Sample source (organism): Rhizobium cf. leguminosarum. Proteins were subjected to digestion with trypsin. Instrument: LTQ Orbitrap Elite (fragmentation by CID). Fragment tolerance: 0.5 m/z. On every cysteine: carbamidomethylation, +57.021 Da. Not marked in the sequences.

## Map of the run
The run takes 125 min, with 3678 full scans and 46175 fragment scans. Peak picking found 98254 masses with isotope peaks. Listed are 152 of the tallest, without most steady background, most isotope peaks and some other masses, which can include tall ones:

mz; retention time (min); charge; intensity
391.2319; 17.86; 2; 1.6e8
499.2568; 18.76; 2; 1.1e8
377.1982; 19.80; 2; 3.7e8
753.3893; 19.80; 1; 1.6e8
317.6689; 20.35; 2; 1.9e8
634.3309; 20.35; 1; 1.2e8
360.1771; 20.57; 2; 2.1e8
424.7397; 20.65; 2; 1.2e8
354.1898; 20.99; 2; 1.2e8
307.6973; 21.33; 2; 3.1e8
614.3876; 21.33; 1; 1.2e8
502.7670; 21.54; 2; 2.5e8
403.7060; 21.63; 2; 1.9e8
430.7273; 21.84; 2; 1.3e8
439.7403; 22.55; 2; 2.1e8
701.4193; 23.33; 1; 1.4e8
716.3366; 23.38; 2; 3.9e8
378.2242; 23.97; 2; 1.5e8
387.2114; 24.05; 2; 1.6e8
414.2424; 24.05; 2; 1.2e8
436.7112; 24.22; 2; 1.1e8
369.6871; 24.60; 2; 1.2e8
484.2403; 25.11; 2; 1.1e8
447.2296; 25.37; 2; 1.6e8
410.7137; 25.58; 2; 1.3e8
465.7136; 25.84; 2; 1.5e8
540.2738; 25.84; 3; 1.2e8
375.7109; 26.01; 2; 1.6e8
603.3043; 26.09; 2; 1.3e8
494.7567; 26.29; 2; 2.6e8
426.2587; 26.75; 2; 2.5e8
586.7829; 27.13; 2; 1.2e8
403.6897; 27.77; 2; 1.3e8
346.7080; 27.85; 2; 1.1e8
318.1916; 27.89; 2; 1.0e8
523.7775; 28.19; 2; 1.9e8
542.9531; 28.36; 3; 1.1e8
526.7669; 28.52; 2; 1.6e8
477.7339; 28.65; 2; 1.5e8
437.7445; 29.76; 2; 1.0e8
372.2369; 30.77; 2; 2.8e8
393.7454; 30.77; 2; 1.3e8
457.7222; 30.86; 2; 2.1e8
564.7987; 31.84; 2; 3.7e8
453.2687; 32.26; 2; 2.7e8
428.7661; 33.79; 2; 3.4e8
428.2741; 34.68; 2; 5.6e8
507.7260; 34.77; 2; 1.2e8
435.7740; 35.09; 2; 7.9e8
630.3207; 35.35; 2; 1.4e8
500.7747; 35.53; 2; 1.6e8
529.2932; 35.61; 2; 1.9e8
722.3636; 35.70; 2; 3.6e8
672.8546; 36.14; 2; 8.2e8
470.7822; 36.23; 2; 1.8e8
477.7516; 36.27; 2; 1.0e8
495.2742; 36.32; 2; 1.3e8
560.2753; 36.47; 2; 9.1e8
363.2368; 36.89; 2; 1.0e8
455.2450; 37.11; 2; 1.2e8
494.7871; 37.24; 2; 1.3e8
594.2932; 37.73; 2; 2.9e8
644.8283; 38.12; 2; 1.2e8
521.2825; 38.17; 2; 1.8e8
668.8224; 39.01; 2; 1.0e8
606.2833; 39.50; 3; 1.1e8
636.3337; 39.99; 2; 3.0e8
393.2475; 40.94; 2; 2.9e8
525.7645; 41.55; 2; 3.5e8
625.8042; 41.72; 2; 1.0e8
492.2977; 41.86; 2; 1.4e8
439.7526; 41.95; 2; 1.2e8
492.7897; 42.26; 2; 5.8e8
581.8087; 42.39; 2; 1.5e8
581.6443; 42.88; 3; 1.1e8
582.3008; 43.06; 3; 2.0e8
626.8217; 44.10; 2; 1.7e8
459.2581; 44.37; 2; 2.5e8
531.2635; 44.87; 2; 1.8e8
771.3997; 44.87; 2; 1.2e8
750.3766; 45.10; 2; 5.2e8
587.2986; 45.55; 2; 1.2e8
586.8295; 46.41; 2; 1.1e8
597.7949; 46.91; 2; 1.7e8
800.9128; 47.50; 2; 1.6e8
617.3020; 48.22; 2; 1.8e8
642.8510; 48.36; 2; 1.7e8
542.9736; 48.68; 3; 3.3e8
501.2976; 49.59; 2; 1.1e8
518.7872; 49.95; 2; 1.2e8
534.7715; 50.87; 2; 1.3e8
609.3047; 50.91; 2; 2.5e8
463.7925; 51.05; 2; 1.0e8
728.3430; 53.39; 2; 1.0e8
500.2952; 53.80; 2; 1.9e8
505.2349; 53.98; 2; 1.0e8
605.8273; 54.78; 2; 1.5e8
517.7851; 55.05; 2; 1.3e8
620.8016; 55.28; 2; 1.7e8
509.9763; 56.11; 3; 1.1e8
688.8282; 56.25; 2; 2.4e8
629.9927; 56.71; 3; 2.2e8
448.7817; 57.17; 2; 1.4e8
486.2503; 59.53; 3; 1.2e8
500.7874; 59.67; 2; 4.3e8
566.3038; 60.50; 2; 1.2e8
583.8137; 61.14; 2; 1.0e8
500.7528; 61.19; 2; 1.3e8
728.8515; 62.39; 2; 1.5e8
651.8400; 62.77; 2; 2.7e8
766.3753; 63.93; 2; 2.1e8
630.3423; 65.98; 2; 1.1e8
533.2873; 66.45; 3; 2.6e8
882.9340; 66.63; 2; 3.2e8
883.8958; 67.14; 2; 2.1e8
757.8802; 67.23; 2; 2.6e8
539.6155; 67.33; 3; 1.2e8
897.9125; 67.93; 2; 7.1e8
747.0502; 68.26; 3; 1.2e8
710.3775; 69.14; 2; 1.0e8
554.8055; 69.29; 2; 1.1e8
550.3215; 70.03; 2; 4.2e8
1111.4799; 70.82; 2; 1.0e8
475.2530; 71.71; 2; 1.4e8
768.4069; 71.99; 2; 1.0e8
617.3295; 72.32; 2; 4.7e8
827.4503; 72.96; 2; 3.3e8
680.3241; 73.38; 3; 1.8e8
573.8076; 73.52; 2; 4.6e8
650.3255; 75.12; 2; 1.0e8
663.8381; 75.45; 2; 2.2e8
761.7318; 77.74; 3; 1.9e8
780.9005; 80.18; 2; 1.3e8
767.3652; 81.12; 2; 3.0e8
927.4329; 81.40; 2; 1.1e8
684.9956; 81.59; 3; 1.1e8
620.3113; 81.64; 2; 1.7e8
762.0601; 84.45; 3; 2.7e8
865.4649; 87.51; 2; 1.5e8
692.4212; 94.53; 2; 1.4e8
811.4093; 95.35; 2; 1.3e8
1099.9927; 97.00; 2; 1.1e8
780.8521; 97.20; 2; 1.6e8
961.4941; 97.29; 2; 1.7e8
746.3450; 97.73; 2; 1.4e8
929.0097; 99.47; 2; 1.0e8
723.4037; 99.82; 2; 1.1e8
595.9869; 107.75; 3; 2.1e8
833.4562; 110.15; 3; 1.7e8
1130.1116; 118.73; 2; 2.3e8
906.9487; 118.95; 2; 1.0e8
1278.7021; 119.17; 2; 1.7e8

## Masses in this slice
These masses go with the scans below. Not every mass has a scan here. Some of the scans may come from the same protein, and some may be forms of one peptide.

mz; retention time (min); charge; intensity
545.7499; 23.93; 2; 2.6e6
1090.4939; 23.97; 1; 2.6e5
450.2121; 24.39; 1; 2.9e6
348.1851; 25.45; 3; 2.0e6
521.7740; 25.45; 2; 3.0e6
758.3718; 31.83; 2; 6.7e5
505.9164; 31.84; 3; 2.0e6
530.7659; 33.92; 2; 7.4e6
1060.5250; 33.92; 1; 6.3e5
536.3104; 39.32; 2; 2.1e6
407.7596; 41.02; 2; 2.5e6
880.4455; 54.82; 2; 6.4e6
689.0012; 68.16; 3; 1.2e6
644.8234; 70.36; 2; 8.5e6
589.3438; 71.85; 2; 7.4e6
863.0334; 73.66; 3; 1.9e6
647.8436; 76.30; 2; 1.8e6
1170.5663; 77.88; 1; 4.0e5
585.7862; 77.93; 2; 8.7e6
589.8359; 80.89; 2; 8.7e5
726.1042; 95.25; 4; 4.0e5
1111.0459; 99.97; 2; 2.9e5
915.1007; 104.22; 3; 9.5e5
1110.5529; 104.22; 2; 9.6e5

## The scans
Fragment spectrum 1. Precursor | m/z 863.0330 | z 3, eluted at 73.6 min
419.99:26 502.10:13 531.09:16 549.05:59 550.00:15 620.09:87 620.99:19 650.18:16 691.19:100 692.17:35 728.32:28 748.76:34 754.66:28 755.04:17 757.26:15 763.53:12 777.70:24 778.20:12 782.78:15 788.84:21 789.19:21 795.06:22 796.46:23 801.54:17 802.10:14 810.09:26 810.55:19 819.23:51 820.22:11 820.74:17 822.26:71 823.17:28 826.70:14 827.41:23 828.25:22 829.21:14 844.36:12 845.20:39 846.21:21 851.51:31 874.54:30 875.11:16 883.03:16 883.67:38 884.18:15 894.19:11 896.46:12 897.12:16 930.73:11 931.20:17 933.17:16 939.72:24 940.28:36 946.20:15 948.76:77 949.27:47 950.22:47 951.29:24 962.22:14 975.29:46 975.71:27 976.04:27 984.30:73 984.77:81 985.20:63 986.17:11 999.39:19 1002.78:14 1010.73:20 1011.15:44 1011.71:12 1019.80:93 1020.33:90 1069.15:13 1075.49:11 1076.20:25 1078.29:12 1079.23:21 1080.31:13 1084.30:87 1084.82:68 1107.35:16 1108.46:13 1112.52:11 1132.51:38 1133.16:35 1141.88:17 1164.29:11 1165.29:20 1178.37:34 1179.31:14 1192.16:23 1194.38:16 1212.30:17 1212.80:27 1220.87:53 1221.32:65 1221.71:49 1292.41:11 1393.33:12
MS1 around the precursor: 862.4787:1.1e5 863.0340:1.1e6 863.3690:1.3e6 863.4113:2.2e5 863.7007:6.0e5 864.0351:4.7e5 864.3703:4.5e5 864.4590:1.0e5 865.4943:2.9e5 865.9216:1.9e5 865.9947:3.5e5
Interpretation: GFTQDDAHIFCTDEQMAAECLK (0.99)
Identified fragments:
y(3) 419.99
y(4)-H2O or b(5)-H2O 531.09
y(4) or b(5) 549.05
y(5) 620.09
y(5) iso1 620.99
y(6) 691.19
y(6) iso1 692.17
y(12)++ 728.32
b(13)++ 754.66
b(14)++ 819.23
y(7) 822.26
y(7) iso1 823.17
b(15)++ 883.67
b(16)++ 948.76
y(8) 950.22
y(8) iso1 951.29
y(16)++ 962.22
b(17)++ 984.77
b(18)-H2O++ or y(17)-H2O++ 1010.73
y(17)++ or b(18)++ 1019.80
y(9) 1079.23
y(9) iso1 1080.31
b(19)++ 1084.30
b(20)++ 1164.29
y(10) 1194.38
b(21)++ 1221.32
b(11) 1292.41
b(12) 1393.33

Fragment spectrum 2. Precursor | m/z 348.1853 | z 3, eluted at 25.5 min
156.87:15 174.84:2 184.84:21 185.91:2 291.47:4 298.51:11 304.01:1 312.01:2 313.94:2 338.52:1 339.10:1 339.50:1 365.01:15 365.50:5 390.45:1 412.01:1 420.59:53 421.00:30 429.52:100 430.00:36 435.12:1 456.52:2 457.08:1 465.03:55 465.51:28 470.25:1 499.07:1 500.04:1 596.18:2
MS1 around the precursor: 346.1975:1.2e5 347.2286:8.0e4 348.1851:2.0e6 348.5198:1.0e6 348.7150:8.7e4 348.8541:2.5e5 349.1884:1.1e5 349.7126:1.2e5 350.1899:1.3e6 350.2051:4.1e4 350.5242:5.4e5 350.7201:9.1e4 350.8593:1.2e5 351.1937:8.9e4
Interpretation: LAEFGNVHR (0.99)
Identified fragments:
a(2) or y(1)-H2O 156.87
b(2) 184.84
y(5)++ 291.47
y(2) 312.01
b(3) 313.94
y(6)++ 365.01
y(7)-H2O++ 420.59
y(7)++ 429.52
y(8)++ 465.03

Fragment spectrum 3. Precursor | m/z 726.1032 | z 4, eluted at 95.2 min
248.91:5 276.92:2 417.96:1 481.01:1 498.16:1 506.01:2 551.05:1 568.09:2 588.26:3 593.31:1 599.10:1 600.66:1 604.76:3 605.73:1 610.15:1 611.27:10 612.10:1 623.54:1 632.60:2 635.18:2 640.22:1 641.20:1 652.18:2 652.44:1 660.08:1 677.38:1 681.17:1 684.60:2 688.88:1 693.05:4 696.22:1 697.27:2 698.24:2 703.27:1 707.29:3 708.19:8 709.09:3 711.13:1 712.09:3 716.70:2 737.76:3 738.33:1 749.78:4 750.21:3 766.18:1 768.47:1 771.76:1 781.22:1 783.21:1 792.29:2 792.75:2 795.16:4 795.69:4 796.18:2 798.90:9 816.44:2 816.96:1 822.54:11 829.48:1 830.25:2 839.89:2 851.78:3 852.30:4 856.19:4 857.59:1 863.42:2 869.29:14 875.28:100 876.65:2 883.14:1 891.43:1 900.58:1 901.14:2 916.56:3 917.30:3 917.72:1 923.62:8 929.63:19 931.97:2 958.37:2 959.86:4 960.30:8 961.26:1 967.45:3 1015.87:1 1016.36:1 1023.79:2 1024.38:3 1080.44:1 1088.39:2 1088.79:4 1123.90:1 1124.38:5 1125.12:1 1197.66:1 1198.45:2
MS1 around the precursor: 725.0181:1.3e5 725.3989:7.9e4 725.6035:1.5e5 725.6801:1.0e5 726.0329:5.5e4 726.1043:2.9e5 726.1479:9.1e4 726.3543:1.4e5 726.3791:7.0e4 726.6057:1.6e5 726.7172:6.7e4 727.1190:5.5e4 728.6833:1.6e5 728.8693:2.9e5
Interpretation: IYGTAFAEQSELDNYLHMLAEAEKR as its M+2 isotope (0.65); or IYGTAFAEQ[+0.9840]SELDNYLHMLAEAEKR as its M+1 isotope (0.25); or IYGTAFAEQSELDN[+0.9840]YLHMLAEAEKR as its M+1 isotope (0.05)
The extra dalton could be deamidation or an isotope peak.
Identified fragments (best match):
y(15)+++ 611.27
y(13)++ 795.69
y(20)+++ 798.90
y(21)+++ 822.54
y(23)-H2O+++ 869.29
y(23)+++ 875.28
y(15)++ 916.56
y(24)-H2O+++ 923.62
y(24)+++ or y(8)-H2O 929.63
y(16)++ 960.30
y(18)++ 1088.79
y(19)++ 1124.38

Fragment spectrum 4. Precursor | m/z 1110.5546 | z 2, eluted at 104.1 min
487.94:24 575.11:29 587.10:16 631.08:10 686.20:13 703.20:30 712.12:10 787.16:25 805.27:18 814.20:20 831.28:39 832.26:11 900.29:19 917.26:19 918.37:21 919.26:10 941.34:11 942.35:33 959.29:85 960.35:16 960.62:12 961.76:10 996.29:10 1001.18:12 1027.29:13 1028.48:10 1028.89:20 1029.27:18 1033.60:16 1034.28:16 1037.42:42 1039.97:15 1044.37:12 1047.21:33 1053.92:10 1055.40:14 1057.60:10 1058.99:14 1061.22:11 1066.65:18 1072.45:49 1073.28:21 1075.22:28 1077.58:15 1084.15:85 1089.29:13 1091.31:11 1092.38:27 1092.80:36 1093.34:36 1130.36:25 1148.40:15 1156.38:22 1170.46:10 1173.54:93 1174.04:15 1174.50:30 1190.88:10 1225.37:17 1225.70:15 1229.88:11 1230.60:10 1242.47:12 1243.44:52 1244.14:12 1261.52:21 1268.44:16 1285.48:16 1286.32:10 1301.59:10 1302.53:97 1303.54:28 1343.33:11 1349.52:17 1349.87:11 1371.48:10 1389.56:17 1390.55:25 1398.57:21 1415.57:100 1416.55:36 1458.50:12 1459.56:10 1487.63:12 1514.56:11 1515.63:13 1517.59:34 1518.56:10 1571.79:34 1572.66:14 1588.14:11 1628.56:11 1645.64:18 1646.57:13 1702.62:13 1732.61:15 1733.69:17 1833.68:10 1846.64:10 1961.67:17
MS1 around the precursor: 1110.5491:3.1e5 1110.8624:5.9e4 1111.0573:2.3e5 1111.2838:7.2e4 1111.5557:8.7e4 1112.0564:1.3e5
Interpretation: AESVMMGVLETIQQQSNNIK (0.99)
Identified fragments:
y(5) 575.11
b(6)-H2O 631.08
y(6)-NH3 686.20
y(6) 703.20
b(8)-H2O 787.16
b(8) 805.27
y(7) 831.28
y(7) iso1 832.26
b(9)-H2O 900.29
b(9) 918.37
b(9) iso1 919.26
y(8)-H2O 941.34
y(8)-NH3 942.35
y(8) 959.29
y(8) iso1 960.35
b(10)-H2O 1029.27
b(10) 1047.21
y(9)-NH3 1055.40
y(9) 1072.45
y(9) iso1 1073.28
b(11)-H2O 1130.36
b(11) 1148.40
y(10) 1173.54
b(12)-H2O 1243.44
b(12) 1261.52
y(11)-NH3 1285.48
y(11)-NH3 iso1 1286.32
y(11) 1302.53
y(11) iso1 1303.54
b(13)-H2O 1371.48
b(13) 1389.56
y(12)-NH3 1398.57
y(12) 1415.57
y(12) iso1 1416.55
y(13) 1514.56
b(14) 1517.59
b(14) iso1 1518.56
y(14) 1571.79
y(14) iso1 1572.66
b(15)-NH3 1628.56
b(15) 1645.64
b(15) iso1 1646.57
y(15) 1702.62
b(16) 1732.61
b(16) iso1 1733.69
y(16) 1833.68
b(17) 1846.64

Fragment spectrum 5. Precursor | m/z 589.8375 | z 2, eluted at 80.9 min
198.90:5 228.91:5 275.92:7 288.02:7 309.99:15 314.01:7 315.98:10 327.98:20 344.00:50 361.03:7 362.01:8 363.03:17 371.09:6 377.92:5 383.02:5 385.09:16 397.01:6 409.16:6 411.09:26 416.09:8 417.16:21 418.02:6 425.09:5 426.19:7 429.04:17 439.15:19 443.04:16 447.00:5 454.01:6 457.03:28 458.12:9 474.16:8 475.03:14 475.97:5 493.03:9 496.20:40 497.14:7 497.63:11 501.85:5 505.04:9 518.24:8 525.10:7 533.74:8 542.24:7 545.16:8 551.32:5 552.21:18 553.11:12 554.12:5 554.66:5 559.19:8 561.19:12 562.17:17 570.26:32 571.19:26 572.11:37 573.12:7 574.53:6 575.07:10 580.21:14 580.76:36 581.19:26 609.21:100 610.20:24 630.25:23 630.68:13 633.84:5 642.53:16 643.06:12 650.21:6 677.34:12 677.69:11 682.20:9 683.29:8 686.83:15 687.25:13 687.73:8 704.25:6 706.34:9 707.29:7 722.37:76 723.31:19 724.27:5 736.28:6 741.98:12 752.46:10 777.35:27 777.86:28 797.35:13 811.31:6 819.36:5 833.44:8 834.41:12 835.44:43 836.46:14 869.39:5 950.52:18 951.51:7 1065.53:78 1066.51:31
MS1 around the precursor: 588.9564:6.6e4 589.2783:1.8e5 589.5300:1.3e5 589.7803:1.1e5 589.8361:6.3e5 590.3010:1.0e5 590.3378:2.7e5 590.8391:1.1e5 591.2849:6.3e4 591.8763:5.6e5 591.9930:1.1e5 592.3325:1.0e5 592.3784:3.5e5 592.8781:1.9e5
Interpretation: IN[+0.9840]DLILSVYK (0.99)
Identified fragments:
y(2) 309.99
a(3) 315.98
b(3) 344.00
y(3) 409.16
b(4)-H2O 439.15
b(4) 457.03
b(4) iso1 458.12
y(4) 496.20
y(4) iso1 497.14
a(5) 542.24
b(5)-H2O 552.21
b(5) 570.26
prec-H2O++ 580.76
y(5) 609.21
y(5) iso1 610.20
b(6) 683.29
y(6) 722.37
y(6) iso1 723.31
y(7) 835.44
y(7) iso1 836.46
b(8) 869.39
y(8) 950.52
y(8) iso1 951.51
y(9) 1065.53
y(9) iso1 1066.51

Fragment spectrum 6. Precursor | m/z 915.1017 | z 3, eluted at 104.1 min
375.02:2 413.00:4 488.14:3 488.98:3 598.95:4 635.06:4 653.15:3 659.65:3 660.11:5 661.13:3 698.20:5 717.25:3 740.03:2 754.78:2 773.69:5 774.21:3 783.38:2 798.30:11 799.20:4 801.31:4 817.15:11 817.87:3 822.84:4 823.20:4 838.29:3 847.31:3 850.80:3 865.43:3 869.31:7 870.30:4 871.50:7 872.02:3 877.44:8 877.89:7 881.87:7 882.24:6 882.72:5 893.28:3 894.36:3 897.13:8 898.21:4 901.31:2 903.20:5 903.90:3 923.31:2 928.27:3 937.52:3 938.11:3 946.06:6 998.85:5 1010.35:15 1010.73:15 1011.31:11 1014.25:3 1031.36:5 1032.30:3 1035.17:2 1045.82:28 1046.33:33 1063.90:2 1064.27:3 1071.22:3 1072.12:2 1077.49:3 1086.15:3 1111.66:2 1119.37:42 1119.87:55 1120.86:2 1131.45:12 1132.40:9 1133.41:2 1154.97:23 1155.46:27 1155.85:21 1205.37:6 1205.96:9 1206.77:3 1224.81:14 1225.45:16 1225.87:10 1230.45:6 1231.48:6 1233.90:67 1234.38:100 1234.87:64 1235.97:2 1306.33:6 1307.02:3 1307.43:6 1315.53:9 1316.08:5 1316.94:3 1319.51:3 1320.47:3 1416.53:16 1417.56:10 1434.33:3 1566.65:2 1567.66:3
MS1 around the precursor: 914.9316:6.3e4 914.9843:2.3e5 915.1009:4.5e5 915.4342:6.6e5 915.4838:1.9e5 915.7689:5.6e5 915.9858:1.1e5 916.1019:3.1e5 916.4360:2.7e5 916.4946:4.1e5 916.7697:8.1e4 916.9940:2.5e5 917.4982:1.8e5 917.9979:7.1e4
Interpretation: IYGTAFAEQSELDNYLHMLAEAEK (0.99)
Identified fragments:
y(21)-H2O+++ 798.30
y(22)-H2O+++ 817.15
y(23)+++ 877.44
y(16)++ 946.06
y(17)++ 1010.73
y(18)++ 1046.33
y(19)++ 1119.87
y(20)++ 1155.46
y(21)++ 1205.96
y(22)++ 1233.90
y(23)++ 1315.53

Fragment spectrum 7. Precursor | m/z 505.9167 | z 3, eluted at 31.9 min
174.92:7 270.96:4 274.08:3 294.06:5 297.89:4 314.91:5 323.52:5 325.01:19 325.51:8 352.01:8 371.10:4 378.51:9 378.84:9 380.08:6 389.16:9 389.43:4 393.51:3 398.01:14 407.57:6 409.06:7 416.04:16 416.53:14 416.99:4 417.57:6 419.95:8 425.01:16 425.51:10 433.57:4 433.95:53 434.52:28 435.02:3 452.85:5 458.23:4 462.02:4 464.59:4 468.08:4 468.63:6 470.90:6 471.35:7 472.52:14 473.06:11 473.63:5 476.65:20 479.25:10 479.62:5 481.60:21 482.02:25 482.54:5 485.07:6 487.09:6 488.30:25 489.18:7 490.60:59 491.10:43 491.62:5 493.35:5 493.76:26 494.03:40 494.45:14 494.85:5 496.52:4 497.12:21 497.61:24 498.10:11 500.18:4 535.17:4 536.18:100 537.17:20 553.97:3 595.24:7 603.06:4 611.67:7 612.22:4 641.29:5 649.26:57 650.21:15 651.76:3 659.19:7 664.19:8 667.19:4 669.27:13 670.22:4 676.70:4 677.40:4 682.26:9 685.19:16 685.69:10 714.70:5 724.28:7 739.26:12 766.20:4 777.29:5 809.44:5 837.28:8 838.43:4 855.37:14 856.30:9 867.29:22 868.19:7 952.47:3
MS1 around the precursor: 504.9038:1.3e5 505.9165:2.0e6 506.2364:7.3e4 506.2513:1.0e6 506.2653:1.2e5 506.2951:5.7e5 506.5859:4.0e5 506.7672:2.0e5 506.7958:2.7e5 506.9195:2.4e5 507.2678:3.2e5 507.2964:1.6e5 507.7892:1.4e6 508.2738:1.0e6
Interpretation: GPHMASTGQIGNAFK (0.99)
Identified fragments:
y(2) 294.06
y(7)++ 389.16
b(9)++ 433.95
y(4) 479.25
b(10)++ 490.60
b(5) 494.03
y(5) 536.18
y(5) iso1 537.17
y(6) 649.26
y(6) iso1 650.21
b(7) 682.26
b(14)++ 685.19
b(8) 739.26
y(7) 777.29
b(9) 867.29
b(9) iso1 868.19

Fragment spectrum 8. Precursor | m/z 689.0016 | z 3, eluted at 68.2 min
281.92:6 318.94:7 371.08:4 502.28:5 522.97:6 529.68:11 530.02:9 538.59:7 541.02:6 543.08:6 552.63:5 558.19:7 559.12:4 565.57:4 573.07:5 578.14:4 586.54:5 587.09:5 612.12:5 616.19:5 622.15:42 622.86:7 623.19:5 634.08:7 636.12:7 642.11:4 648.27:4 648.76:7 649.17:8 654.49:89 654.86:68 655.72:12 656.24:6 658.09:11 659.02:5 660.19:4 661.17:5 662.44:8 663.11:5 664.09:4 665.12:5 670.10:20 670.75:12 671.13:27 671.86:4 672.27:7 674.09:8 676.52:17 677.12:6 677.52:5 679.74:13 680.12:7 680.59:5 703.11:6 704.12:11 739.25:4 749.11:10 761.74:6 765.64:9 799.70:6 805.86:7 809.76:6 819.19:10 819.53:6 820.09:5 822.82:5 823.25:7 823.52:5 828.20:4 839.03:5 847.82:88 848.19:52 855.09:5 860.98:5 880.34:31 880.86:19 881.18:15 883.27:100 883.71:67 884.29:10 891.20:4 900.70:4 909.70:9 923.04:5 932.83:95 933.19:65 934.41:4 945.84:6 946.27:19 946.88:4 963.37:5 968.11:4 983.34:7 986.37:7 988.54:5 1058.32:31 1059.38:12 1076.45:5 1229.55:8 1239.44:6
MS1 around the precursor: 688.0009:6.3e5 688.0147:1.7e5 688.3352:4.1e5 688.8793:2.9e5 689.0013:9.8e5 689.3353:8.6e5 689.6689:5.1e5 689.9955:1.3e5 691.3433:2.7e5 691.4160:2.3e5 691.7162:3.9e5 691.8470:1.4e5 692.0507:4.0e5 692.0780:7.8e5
Interpretation: VTVAGDDTDDDRVFALKPM (0.99)
Identified fragments:
y(9)-H2O++ 530.02
b(7) 658.09
b(7) iso1 659.02
y(12)++ 704.12
y(14)++ 819.19
y(15)++ 847.82
y(16)++ 883.27
b(17)++ 909.70
y(17)++ 932.83

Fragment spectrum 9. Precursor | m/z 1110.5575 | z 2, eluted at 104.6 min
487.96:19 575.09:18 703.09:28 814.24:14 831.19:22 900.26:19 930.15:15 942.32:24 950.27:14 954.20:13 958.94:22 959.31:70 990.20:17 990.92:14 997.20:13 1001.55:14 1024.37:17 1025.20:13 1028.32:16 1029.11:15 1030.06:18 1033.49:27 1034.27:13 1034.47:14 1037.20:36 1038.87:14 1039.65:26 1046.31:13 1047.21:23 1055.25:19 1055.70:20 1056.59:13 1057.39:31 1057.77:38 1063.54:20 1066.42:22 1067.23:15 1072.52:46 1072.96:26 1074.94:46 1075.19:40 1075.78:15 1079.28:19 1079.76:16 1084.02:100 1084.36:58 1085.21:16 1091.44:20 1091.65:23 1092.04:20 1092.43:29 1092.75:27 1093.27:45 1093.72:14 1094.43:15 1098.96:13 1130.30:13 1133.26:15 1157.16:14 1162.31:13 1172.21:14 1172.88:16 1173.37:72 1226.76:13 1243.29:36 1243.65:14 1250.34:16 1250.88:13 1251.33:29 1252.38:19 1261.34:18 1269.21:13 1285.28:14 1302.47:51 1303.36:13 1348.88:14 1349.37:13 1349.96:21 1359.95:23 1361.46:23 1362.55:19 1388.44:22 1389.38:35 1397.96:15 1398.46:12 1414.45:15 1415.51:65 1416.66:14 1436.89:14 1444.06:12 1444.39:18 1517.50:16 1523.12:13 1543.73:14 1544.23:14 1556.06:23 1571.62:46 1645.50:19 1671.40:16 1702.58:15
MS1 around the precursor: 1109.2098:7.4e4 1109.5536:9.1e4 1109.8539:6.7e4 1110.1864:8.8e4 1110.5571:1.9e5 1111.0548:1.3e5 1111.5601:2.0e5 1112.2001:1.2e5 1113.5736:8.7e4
The same precursor as scan 4. The peaks in common include scan 4's y(7), y(8), y(9), y(10), y(11), y(12), y(14) and y(15).
Interpretation: AESVMMGVLETIQQQSNNIK (0.99)
Identified fragments:
y(4) 487.96
y(5) 575.09
y(6) 703.09
y(7)-NH3 814.24
y(7) 831.19
b(9)-H2O 900.26
y(8)-NH3 942.32
y(8) 959.31
b(10) 1047.21
y(9) 1072.52
y(19)++ 1074.94
b(11)-H2O 1130.30
y(10) 1173.37
b(12) 1261.34
y(11) 1302.47
y(11) iso1 1303.36
b(13) 1389.38
y(12) 1415.51
y(12) iso1 1416.66
b(14) 1517.50
y(14) 1571.62
b(15) 1645.50
y(15) 1702.58

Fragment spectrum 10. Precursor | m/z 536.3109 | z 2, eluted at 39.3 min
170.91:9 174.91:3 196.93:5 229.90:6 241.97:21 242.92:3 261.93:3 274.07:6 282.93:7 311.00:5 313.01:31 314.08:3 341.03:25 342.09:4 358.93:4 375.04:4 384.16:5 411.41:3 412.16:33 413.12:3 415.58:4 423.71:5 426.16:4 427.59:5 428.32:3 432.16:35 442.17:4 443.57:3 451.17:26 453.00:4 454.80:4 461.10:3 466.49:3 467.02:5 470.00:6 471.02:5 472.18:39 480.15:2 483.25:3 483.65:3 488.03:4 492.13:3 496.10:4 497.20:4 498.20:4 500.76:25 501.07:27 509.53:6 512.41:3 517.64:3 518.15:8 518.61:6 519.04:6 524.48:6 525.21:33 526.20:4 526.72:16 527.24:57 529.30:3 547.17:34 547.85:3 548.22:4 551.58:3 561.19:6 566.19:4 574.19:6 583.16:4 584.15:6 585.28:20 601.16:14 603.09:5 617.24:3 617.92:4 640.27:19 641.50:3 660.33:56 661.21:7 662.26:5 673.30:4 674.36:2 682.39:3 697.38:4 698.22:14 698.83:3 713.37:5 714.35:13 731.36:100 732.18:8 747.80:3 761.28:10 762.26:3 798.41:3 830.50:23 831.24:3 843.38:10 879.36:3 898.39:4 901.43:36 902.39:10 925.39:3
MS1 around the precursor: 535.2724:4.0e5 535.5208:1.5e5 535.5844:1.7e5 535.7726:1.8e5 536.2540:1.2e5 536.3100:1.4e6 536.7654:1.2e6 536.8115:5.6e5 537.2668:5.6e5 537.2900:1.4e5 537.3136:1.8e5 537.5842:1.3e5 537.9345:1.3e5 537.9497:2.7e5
Interpretation: AVAVAIDGTVR (0.99)
Identified fragments:
b(2) 170.91
b(3) 241.97
y(2) 274.07
b(4) 341.03
b(5) 412.16
b(5) iso1 413.12
y(4) 432.16
y(9)++ 451.17
y(10)++ 500.76
b(6) 525.21
b(6) iso1 526.20
prec-H2O++ 527.24
y(5) 547.17
b(7) 640.27
y(6) 660.33
y(6) iso1 661.21
b(8) 697.38
y(7)-NH3 714.35
y(7) 731.36
y(7) iso1 732.18
b(9) 798.41
y(8) 830.50
b(10)-H2O 879.36
y(9) 901.43
y(9) iso1 902.39

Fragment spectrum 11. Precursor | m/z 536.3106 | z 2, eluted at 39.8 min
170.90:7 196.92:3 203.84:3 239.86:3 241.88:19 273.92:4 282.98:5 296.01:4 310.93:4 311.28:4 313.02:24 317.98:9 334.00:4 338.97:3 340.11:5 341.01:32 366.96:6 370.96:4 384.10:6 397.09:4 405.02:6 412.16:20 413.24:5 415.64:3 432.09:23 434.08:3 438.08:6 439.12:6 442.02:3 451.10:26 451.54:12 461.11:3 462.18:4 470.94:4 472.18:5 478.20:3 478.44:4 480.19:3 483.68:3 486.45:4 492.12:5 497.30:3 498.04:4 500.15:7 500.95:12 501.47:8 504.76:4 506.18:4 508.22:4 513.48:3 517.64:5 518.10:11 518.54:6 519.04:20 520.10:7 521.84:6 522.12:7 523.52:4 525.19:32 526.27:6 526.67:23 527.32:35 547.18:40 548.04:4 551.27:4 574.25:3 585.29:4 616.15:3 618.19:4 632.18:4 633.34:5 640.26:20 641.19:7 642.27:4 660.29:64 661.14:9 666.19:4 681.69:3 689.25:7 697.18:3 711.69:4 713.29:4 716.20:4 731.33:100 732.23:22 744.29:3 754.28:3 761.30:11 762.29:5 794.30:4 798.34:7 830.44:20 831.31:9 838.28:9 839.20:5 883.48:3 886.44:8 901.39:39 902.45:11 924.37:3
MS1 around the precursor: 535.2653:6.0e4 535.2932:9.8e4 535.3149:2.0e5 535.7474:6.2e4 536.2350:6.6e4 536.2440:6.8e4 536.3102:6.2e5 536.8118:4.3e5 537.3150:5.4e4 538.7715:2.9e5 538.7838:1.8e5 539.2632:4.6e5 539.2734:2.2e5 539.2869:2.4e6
The same precursor as scan 10. The peaks in common include scan 10's y(4), y(5), y(6), y(7), y(8), y(9), y(9)++ and y(10)++.
Interpretation: AVAVAIDGTVR (0.99)
Identified fragments:
b(4) 341.01
b(5) 412.16
b(5) iso1 413.24
y(4) 432.09
y(9)++ 451.10
y(10)++ 500.95
b(6) 525.19
b(6) iso1 526.27
prec-H2O++ 527.32
y(5) 547.18
y(5) iso1 548.04
b(7) 640.26
b(7) iso1 641.19
y(6) 660.29
y(6) iso1 661.14
y(7)-H2O 713.29
y(7) 731.33
y(7) iso1 732.23
b(9) 798.34
y(8) 830.44
y(8) iso1 831.31
y(9) 901.39
y(9) iso1 902.45

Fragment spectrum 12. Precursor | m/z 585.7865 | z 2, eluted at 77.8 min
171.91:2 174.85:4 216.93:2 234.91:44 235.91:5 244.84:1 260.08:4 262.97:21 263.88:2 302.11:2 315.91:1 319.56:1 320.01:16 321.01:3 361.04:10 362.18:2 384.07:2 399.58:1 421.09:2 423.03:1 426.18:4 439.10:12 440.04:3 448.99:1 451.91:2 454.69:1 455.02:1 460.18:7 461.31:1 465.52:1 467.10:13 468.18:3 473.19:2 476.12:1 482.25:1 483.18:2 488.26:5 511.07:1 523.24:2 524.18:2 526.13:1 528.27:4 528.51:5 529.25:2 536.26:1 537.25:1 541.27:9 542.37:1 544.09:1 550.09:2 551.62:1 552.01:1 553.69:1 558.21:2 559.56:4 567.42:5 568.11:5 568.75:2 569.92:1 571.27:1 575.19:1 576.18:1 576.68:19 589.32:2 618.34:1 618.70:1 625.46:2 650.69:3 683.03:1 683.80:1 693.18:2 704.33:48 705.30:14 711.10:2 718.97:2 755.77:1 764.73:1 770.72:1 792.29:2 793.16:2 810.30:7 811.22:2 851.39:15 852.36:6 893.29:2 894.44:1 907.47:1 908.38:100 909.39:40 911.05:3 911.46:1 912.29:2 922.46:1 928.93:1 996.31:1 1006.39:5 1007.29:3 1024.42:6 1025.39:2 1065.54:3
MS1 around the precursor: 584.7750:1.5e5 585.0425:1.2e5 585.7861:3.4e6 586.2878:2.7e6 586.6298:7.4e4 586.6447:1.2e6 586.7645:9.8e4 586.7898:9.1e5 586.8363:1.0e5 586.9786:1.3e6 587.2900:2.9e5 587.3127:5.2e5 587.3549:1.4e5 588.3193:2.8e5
Interpretation: DFGFDEVTIK (0.99)
Identified fragments:
a(2) 234.91
y(2) 260.08
b(2) 262.97
b(3)-H2O 302.11
b(3) 320.01
y(3) 361.04
y(3) iso1 362.18
y(7)++ 426.18
a(4) 439.10
y(4) 460.18
y(4) iso1 461.31
b(4) 467.10
b(4) iso1 468.18
y(9)++ 528.27
prec-H2O++ 576.68
y(5) 589.32
y(6) 704.33
y(6) iso1 705.30
b(6) 711.10
b(7) 810.30
b(7) iso1 811.22
y(7) 851.39
y(7) iso1 852.36
b(8)-H2O 893.29
b(8)-H2O iso1 894.44
y(8) 908.38
y(8) iso1 909.39
b(9)-H2O 1006.39
b(9)-H2O iso1 1007.29
b(9) 1024.42
b(9) iso1 1025.39

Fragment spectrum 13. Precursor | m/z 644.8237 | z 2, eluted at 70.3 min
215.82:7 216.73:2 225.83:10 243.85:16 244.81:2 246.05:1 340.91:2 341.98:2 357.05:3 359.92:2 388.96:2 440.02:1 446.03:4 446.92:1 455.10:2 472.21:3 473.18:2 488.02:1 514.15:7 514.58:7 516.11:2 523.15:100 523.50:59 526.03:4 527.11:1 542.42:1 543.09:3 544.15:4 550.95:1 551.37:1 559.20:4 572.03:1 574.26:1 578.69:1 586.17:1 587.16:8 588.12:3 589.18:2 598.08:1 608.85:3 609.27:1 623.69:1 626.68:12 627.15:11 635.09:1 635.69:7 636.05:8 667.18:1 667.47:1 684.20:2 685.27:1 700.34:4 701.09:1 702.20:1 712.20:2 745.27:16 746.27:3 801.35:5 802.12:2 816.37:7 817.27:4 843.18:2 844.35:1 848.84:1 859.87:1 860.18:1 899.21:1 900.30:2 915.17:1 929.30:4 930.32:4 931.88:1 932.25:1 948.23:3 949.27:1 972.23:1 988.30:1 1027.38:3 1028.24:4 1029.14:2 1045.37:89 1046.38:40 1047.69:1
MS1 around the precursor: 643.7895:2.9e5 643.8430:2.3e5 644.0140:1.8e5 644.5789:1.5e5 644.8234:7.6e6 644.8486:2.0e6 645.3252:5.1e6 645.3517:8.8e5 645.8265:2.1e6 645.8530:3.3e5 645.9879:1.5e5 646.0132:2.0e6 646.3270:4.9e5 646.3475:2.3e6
Interpretation: NEPFTLDDLPK (0.99)
Identified fragments:
b(2)-H2O 225.83
b(2) or y(2) 243.85
y(3) 357.05
y(4) 472.21
y(9)++ 523.15
y(5) 587.16
y(5) iso1 588.12
prec-H2O++ 635.69
y(6) 700.34
y(7) 801.35
b(7) 817.27
y(8)-H2O 930.32
y(8) 948.23
y(8) iso1 949.27
b(9)-NH3 1028.24
b(9)-NH3 iso1 1029.14
y(9) or b(9) 1045.37

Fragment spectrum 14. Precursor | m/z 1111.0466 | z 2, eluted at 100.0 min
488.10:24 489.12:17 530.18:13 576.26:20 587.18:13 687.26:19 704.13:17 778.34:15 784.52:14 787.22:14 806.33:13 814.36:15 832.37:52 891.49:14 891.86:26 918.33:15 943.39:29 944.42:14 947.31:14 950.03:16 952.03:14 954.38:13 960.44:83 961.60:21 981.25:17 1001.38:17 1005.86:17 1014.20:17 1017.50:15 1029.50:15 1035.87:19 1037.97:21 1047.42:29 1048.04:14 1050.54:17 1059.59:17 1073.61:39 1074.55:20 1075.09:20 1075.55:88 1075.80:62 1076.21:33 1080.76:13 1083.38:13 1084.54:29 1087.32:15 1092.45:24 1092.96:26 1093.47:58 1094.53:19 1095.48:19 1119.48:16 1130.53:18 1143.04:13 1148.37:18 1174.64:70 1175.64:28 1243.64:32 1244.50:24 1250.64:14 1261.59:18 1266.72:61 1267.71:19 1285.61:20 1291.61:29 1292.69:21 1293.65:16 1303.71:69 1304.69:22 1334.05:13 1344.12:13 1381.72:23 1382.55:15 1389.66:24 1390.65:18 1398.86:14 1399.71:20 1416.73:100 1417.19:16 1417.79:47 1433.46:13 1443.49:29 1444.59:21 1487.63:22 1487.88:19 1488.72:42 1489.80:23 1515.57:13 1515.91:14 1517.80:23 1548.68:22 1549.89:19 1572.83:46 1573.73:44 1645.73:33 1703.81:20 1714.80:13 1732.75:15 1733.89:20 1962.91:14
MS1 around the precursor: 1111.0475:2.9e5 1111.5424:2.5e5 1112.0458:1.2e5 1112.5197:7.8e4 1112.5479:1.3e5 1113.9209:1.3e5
Interpretation: AESVMMGVLETIQQQSNDIK (0.99)
Identified fragments:
y(5) 576.26
y(7)-H2O 814.36
y(7) 832.37
b(9) or y(16)++ 918.33
y(8) 960.44
y(8) iso1 961.60
b(10)-H2O 1029.50
b(10) 1047.42
y(9) 1073.61
y(9) iso1 1074.55
y(19)++ 1075.55
b(11)-H2O 1130.53
y(10) 1174.64
y(10) iso1 1175.64
b(12)-H2O 1243.64
b(12)-H2O iso1 1244.50
b(12) 1261.59
y(11)-H2O 1285.61
y(11) 1303.71
y(11) iso1 1304.69
b(13) 1389.66
b(13) iso1 1390.65
y(12)-NH3 1399.71
y(12) 1416.73
y(13) 1515.91
b(14) 1517.80
y(14) 1572.83
y(14) iso1 1573.73
b(15) 1645.73
y(15) 1703.81
b(16)-H2O 1714.80
b(16) 1732.75
b(16) iso1 1733.89

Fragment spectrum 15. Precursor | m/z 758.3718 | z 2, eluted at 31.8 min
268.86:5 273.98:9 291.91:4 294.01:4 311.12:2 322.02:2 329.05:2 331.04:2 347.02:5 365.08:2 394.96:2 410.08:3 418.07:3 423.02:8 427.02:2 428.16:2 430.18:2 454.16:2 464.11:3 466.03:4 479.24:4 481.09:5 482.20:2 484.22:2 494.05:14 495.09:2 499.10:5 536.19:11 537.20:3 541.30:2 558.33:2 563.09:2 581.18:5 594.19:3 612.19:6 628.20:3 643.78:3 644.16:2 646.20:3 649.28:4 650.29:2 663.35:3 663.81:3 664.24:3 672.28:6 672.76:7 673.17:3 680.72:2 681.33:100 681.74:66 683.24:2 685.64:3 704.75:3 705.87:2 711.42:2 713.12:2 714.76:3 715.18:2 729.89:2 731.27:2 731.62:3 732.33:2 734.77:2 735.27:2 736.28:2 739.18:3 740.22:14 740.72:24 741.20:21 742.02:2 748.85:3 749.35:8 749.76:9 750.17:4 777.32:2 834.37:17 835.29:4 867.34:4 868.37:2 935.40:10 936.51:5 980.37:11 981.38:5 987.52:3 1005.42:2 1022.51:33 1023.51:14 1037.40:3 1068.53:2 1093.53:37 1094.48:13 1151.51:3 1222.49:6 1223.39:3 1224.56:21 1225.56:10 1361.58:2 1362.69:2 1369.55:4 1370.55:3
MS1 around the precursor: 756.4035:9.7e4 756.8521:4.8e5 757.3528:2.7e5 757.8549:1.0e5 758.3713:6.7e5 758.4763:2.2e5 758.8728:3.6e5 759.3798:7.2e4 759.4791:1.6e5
Same neutral mass as scan 7, at another charge and at about the same time. The peaks in common include scan 7's b(5), b(8), b(9), y(2), y(4), y(5), y(6) and y(7).
Interpretation: GPHMASTGQIGNAFK (0.99)
Identified fragments:
b(3)-H2O 273.98
y(2) 294.01
y(3) 365.08
b(4) 423.02
y(4) 479.24
b(5) 494.05
b(5) iso1 495.09
y(5) 536.19
y(5) iso1 537.20
b(6)-H2O 563.09
b(6) 581.18
y(6) 649.28
y(6) iso1 650.29
b(7)-H2O 664.24
y(13)++ 681.33
b(8) 739.18
prec-H2O++ 749.35
y(7) 777.32
y(8) 834.37
y(8) iso1 835.29
b(9) 867.34
b(9) iso1 868.37
y(9) 935.40
y(9) iso1 936.51
b(10) 980.37
b(10) iso1 981.38
y(10) 1022.51
y(10) iso1 1023.51
b(11) 1037.40
y(11) 1093.53
y(11) iso1 1094.48
b(12) 1151.51
b(13) 1222.49
b(13) iso1 1223.39
y(12) 1224.56
y(12) iso1 1225.56
y(13) 1361.58
y(13) iso1 1362.69
b(14) 1369.55
b(14) iso1 1370.55

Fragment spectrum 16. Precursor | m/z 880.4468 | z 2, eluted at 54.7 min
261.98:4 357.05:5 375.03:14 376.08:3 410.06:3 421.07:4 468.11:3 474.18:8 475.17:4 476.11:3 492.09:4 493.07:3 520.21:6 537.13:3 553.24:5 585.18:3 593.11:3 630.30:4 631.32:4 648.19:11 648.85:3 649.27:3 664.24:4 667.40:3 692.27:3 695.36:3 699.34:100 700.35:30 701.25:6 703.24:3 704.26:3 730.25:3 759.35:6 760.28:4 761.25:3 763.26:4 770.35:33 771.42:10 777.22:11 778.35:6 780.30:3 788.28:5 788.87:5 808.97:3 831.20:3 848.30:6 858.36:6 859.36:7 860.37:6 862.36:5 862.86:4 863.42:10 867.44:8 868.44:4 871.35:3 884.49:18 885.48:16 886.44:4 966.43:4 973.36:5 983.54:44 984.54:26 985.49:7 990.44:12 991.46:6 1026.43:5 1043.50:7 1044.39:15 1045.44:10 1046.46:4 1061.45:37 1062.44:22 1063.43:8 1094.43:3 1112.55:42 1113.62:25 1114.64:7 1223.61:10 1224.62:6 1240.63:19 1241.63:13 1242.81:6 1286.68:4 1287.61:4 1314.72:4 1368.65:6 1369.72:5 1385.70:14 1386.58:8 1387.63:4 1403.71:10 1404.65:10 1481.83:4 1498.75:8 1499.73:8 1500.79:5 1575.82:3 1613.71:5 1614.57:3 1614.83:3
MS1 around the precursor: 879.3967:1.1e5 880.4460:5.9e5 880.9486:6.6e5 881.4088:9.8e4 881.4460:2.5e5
Interpretation: LAGDYQEVNAPQVLDK (0.99)
Identified fragments:
y(2) 261.98
b(4) 357.05
y(3) 375.03
y(3) iso1 376.08
y(4) 474.18
b(5) 520.21
b(6)-H2O 630.30
b(6) 648.19
y(6) 699.34
y(6) iso1 700.35
b(7)-H2O 759.35
y(7) 770.35
y(7) iso1 771.42
b(7) 777.22
b(7) iso1 778.35
b(8)-H2O 858.36
b(8)-NH3 859.36
y(8)-NH3 867.44
y(8)-NH3 iso1 868.44
y(8) 884.49
b(9)-NH3 973.36
y(9) 983.54
y(9) iso1 984.54
b(9) 990.44
b(9) iso1 991.46
b(10)-H2O 1043.50
b(10)-NH3 1044.39
b(10)-NH3 iso1 1045.44
b(10) 1061.45
b(10) iso1 1062.44
y(10) 1112.55
y(10) iso1 1113.62
y(11)-NH3 1223.61
y(11)-NH3 iso1 1224.62
y(11) 1240.63
y(11) iso1 1241.63
b(12) 1286.68
b(13)-NH3 1368.65
b(13)-NH3 iso1 1369.72
b(13) or y(12)-H2O 1385.70
y(12) 1403.71
y(12) iso1 1404.65
b(14) 1498.75
b(14) iso1 1499.73
y(14) 1575.82
b(15) 1613.71
b(15) iso1 1614.57

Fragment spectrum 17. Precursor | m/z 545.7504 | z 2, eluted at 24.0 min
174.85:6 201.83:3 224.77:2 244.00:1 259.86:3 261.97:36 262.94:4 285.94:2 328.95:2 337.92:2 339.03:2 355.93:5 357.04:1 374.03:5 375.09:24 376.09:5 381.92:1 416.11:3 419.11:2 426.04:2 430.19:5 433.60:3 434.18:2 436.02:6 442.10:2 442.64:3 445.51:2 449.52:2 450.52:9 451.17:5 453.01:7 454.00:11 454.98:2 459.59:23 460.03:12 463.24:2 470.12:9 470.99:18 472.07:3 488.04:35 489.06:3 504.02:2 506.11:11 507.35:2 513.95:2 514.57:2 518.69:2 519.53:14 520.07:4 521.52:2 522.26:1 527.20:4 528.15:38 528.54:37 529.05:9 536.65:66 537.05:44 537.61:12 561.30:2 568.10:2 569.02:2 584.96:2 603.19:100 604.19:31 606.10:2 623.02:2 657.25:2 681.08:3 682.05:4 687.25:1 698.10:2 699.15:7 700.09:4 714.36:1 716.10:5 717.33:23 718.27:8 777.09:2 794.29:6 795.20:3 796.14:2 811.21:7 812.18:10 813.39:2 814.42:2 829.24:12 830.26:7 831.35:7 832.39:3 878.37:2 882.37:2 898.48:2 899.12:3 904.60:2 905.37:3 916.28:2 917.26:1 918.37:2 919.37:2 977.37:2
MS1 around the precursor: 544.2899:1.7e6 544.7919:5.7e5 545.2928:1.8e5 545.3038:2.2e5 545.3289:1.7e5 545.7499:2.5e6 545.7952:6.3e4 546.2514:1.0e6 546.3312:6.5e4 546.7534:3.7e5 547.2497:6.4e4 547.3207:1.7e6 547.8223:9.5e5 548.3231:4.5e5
Interpretation: GDSNNPMLSR (0.99)
Identified fragments:
y(2) 261.97
b(4)-H2O 355.93
b(4) 374.03
y(3) 375.09
y(3) iso1 376.09
y(7)++ 416.11
y(8)++ 459.59
b(5)-H2O 470.12
b(5)-NH3 470.99
b(5)-NH3 iso1 472.07
b(5) 488.04
y(4) 506.11
prec-H2O++ 536.65
b(6)-NH3 568.10
y(5) 603.19
y(5) iso1 604.19
b(7) 716.10
y(6) 717.33
y(6) iso1 718.27
b(8)-H2O 811.21
b(8)-NH3 812.18
b(8) 829.24
b(8) iso1 830.26
b(9) 916.28
b(9) iso1 917.26
y(8) 918.37

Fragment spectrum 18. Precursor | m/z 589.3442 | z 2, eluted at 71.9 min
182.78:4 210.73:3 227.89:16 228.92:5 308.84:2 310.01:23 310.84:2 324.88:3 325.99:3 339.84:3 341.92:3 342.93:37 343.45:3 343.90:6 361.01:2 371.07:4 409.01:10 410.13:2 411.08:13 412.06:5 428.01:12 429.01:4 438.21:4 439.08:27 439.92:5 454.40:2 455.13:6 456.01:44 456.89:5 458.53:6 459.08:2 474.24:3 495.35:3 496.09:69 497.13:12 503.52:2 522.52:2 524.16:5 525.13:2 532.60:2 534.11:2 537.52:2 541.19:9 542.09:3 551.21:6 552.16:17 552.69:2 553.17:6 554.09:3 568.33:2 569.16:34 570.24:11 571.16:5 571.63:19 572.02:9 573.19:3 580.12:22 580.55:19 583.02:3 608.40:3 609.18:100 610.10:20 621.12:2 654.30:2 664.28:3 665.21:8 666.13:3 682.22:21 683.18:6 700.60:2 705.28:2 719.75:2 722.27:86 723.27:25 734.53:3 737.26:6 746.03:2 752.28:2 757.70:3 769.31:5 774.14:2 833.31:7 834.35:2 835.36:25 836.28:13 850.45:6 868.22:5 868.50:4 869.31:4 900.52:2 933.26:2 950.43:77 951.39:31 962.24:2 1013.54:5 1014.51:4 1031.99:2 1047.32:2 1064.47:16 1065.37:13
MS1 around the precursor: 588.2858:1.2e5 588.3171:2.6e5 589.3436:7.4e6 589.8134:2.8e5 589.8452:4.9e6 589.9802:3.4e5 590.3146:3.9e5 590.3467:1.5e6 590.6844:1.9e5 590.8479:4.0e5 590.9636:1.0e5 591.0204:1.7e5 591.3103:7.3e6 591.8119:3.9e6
Against scan 5, this peptide measures about 0.99 Da lighter. Shared peaks include that scan's y(2), y(3), y(4), y(5), y(6), y(7) and y(8).
Interpretation: INDLILSVYK (0.99)
Identified fragments:
b(2) 227.89
y(2) 310.01
b(3)-NH3 325.99
b(3) 342.93
y(3) 409.01
y(3) iso1 410.13
a(4) 428.01
b(4)-NH3 439.08
b(4)-NH3 iso1 439.92
b(4) 456.01
b(4) iso1 456.89
y(4) 496.09
y(4) iso1 497.13
a(5) 541.19
b(5)-H2O 551.21
b(5)-NH3 552.16
b(5) 569.16
b(5) iso1 570.24
prec-H2O++ 580.12
y(5) 609.18
y(5) iso1 610.10
b(6)-H2O 664.28
b(6)-NH3 665.21
b(6)-NH3 iso1 666.13
b(6) 682.22
b(6) iso1 683.18
y(6) 722.27
y(6) iso1 723.27
b(7)-NH3 752.28
b(7) 769.31
y(7) 835.36
y(7) iso1 836.28
y(8) 950.43
y(8) iso1 951.39
y(9) 1064.47
y(9) iso1 1065.37

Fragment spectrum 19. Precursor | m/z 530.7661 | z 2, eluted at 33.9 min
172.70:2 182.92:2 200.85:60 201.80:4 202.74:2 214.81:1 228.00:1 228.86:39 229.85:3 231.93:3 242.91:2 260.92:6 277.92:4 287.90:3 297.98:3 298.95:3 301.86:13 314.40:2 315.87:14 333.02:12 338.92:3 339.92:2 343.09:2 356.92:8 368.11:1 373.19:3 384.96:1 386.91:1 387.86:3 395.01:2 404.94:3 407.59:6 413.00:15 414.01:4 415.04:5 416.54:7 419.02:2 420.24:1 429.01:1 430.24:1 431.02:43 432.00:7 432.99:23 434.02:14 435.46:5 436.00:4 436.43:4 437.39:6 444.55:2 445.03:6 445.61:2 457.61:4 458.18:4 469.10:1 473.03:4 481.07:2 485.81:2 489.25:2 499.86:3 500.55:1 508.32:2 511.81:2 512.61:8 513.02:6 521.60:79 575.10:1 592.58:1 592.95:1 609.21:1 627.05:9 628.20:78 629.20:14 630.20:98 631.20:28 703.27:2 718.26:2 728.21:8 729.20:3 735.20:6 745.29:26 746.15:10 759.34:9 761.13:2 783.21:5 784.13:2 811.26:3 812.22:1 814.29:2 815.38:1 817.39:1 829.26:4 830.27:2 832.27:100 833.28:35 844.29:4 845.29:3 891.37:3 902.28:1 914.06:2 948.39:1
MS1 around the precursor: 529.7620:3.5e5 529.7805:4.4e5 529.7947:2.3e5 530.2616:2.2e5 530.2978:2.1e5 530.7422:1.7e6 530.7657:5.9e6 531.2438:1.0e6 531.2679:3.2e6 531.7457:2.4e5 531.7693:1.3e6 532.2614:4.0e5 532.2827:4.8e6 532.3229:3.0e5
Interpretation: DLSDPVTTGR (0.99)
Identified fragments:
a(2) 200.85
b(2) 228.86
y(2) 231.93
b(3)-H2O 297.98
b(3) or y(6)++ 315.87
y(3) 333.02
b(4)-H2O 413.00
y(8)++ 416.54
b(4) 431.02
b(4) iso1 432.00
prec-H2O++ 521.60
b(6) 627.05
y(6) 630.20
y(6) iso1 631.20
b(7) 728.21
b(7) iso1 729.20
y(7) 745.29
y(7) iso1 746.15
b(8)-H2O 811.26
b(8)-H2O iso1 812.22
y(8)-H2O 814.29
y(8)-H2O iso1 815.38
b(8) 829.26
b(8) iso1 830.27
y(8) 832.27
y(8) iso1 833.28

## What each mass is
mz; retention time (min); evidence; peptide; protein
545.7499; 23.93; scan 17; GDSNNPMLSR; thrS
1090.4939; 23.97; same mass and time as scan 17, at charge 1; GDSNNPMLSR; thrS
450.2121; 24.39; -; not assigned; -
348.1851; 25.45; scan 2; LAEFGNVHR; thrS
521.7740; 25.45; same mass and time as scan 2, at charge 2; LAEFGNVHR; thrS
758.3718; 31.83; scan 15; GPHMASTGQIGNAFK; thrS
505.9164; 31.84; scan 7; GPHMASTGQIGNAFK; thrS
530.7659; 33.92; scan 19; DLSDPVTTGR; thrS
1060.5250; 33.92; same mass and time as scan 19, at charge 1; DLSDPVTTGR; thrS
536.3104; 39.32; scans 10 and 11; AVAVAIDGTVR; thrS
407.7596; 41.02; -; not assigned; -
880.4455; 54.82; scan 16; LAGDYQEVNAPQVLDK; thrS
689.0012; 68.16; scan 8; VTVAGDDTDDDRVFALKPM; thrS
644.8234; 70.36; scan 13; NEPFTLDDLPK; thrS
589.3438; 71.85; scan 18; INDLILSVYK; thrS
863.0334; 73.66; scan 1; GFTQDDAHIFCTDEQMAAECLK; thrS
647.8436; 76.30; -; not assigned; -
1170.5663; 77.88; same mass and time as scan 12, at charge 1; DFGFDEVTIK; thrS
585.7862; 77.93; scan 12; DFGFDEVTIK; thrS
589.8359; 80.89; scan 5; IN[+0.9840]DLILSVYK; thrS
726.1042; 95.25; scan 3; IYGTAFAEQSELDNYLHMLAEAEKR as its M+2 isotope (uncertain); thrS
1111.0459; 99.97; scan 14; AESVMMGVLETIQQQSNDIK; thrS
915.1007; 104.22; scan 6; IYGTAFAEQSELDNYLHMLAEAEK; thrS
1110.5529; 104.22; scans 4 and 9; AESVMMGVLETIQQQSNNIK; a variant or close relative of thrS

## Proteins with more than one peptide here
- Scans 1, 2, 3, 4, 5, 6, 7, 8, 9, 10, 11, 12, 13, 14, 15, 16, 17, 18 and 19: 15 peptides of Threonine--tRNA ligase (thrS, A0A179BTY1, Rhizobium leguminosarum) or of its close relatives.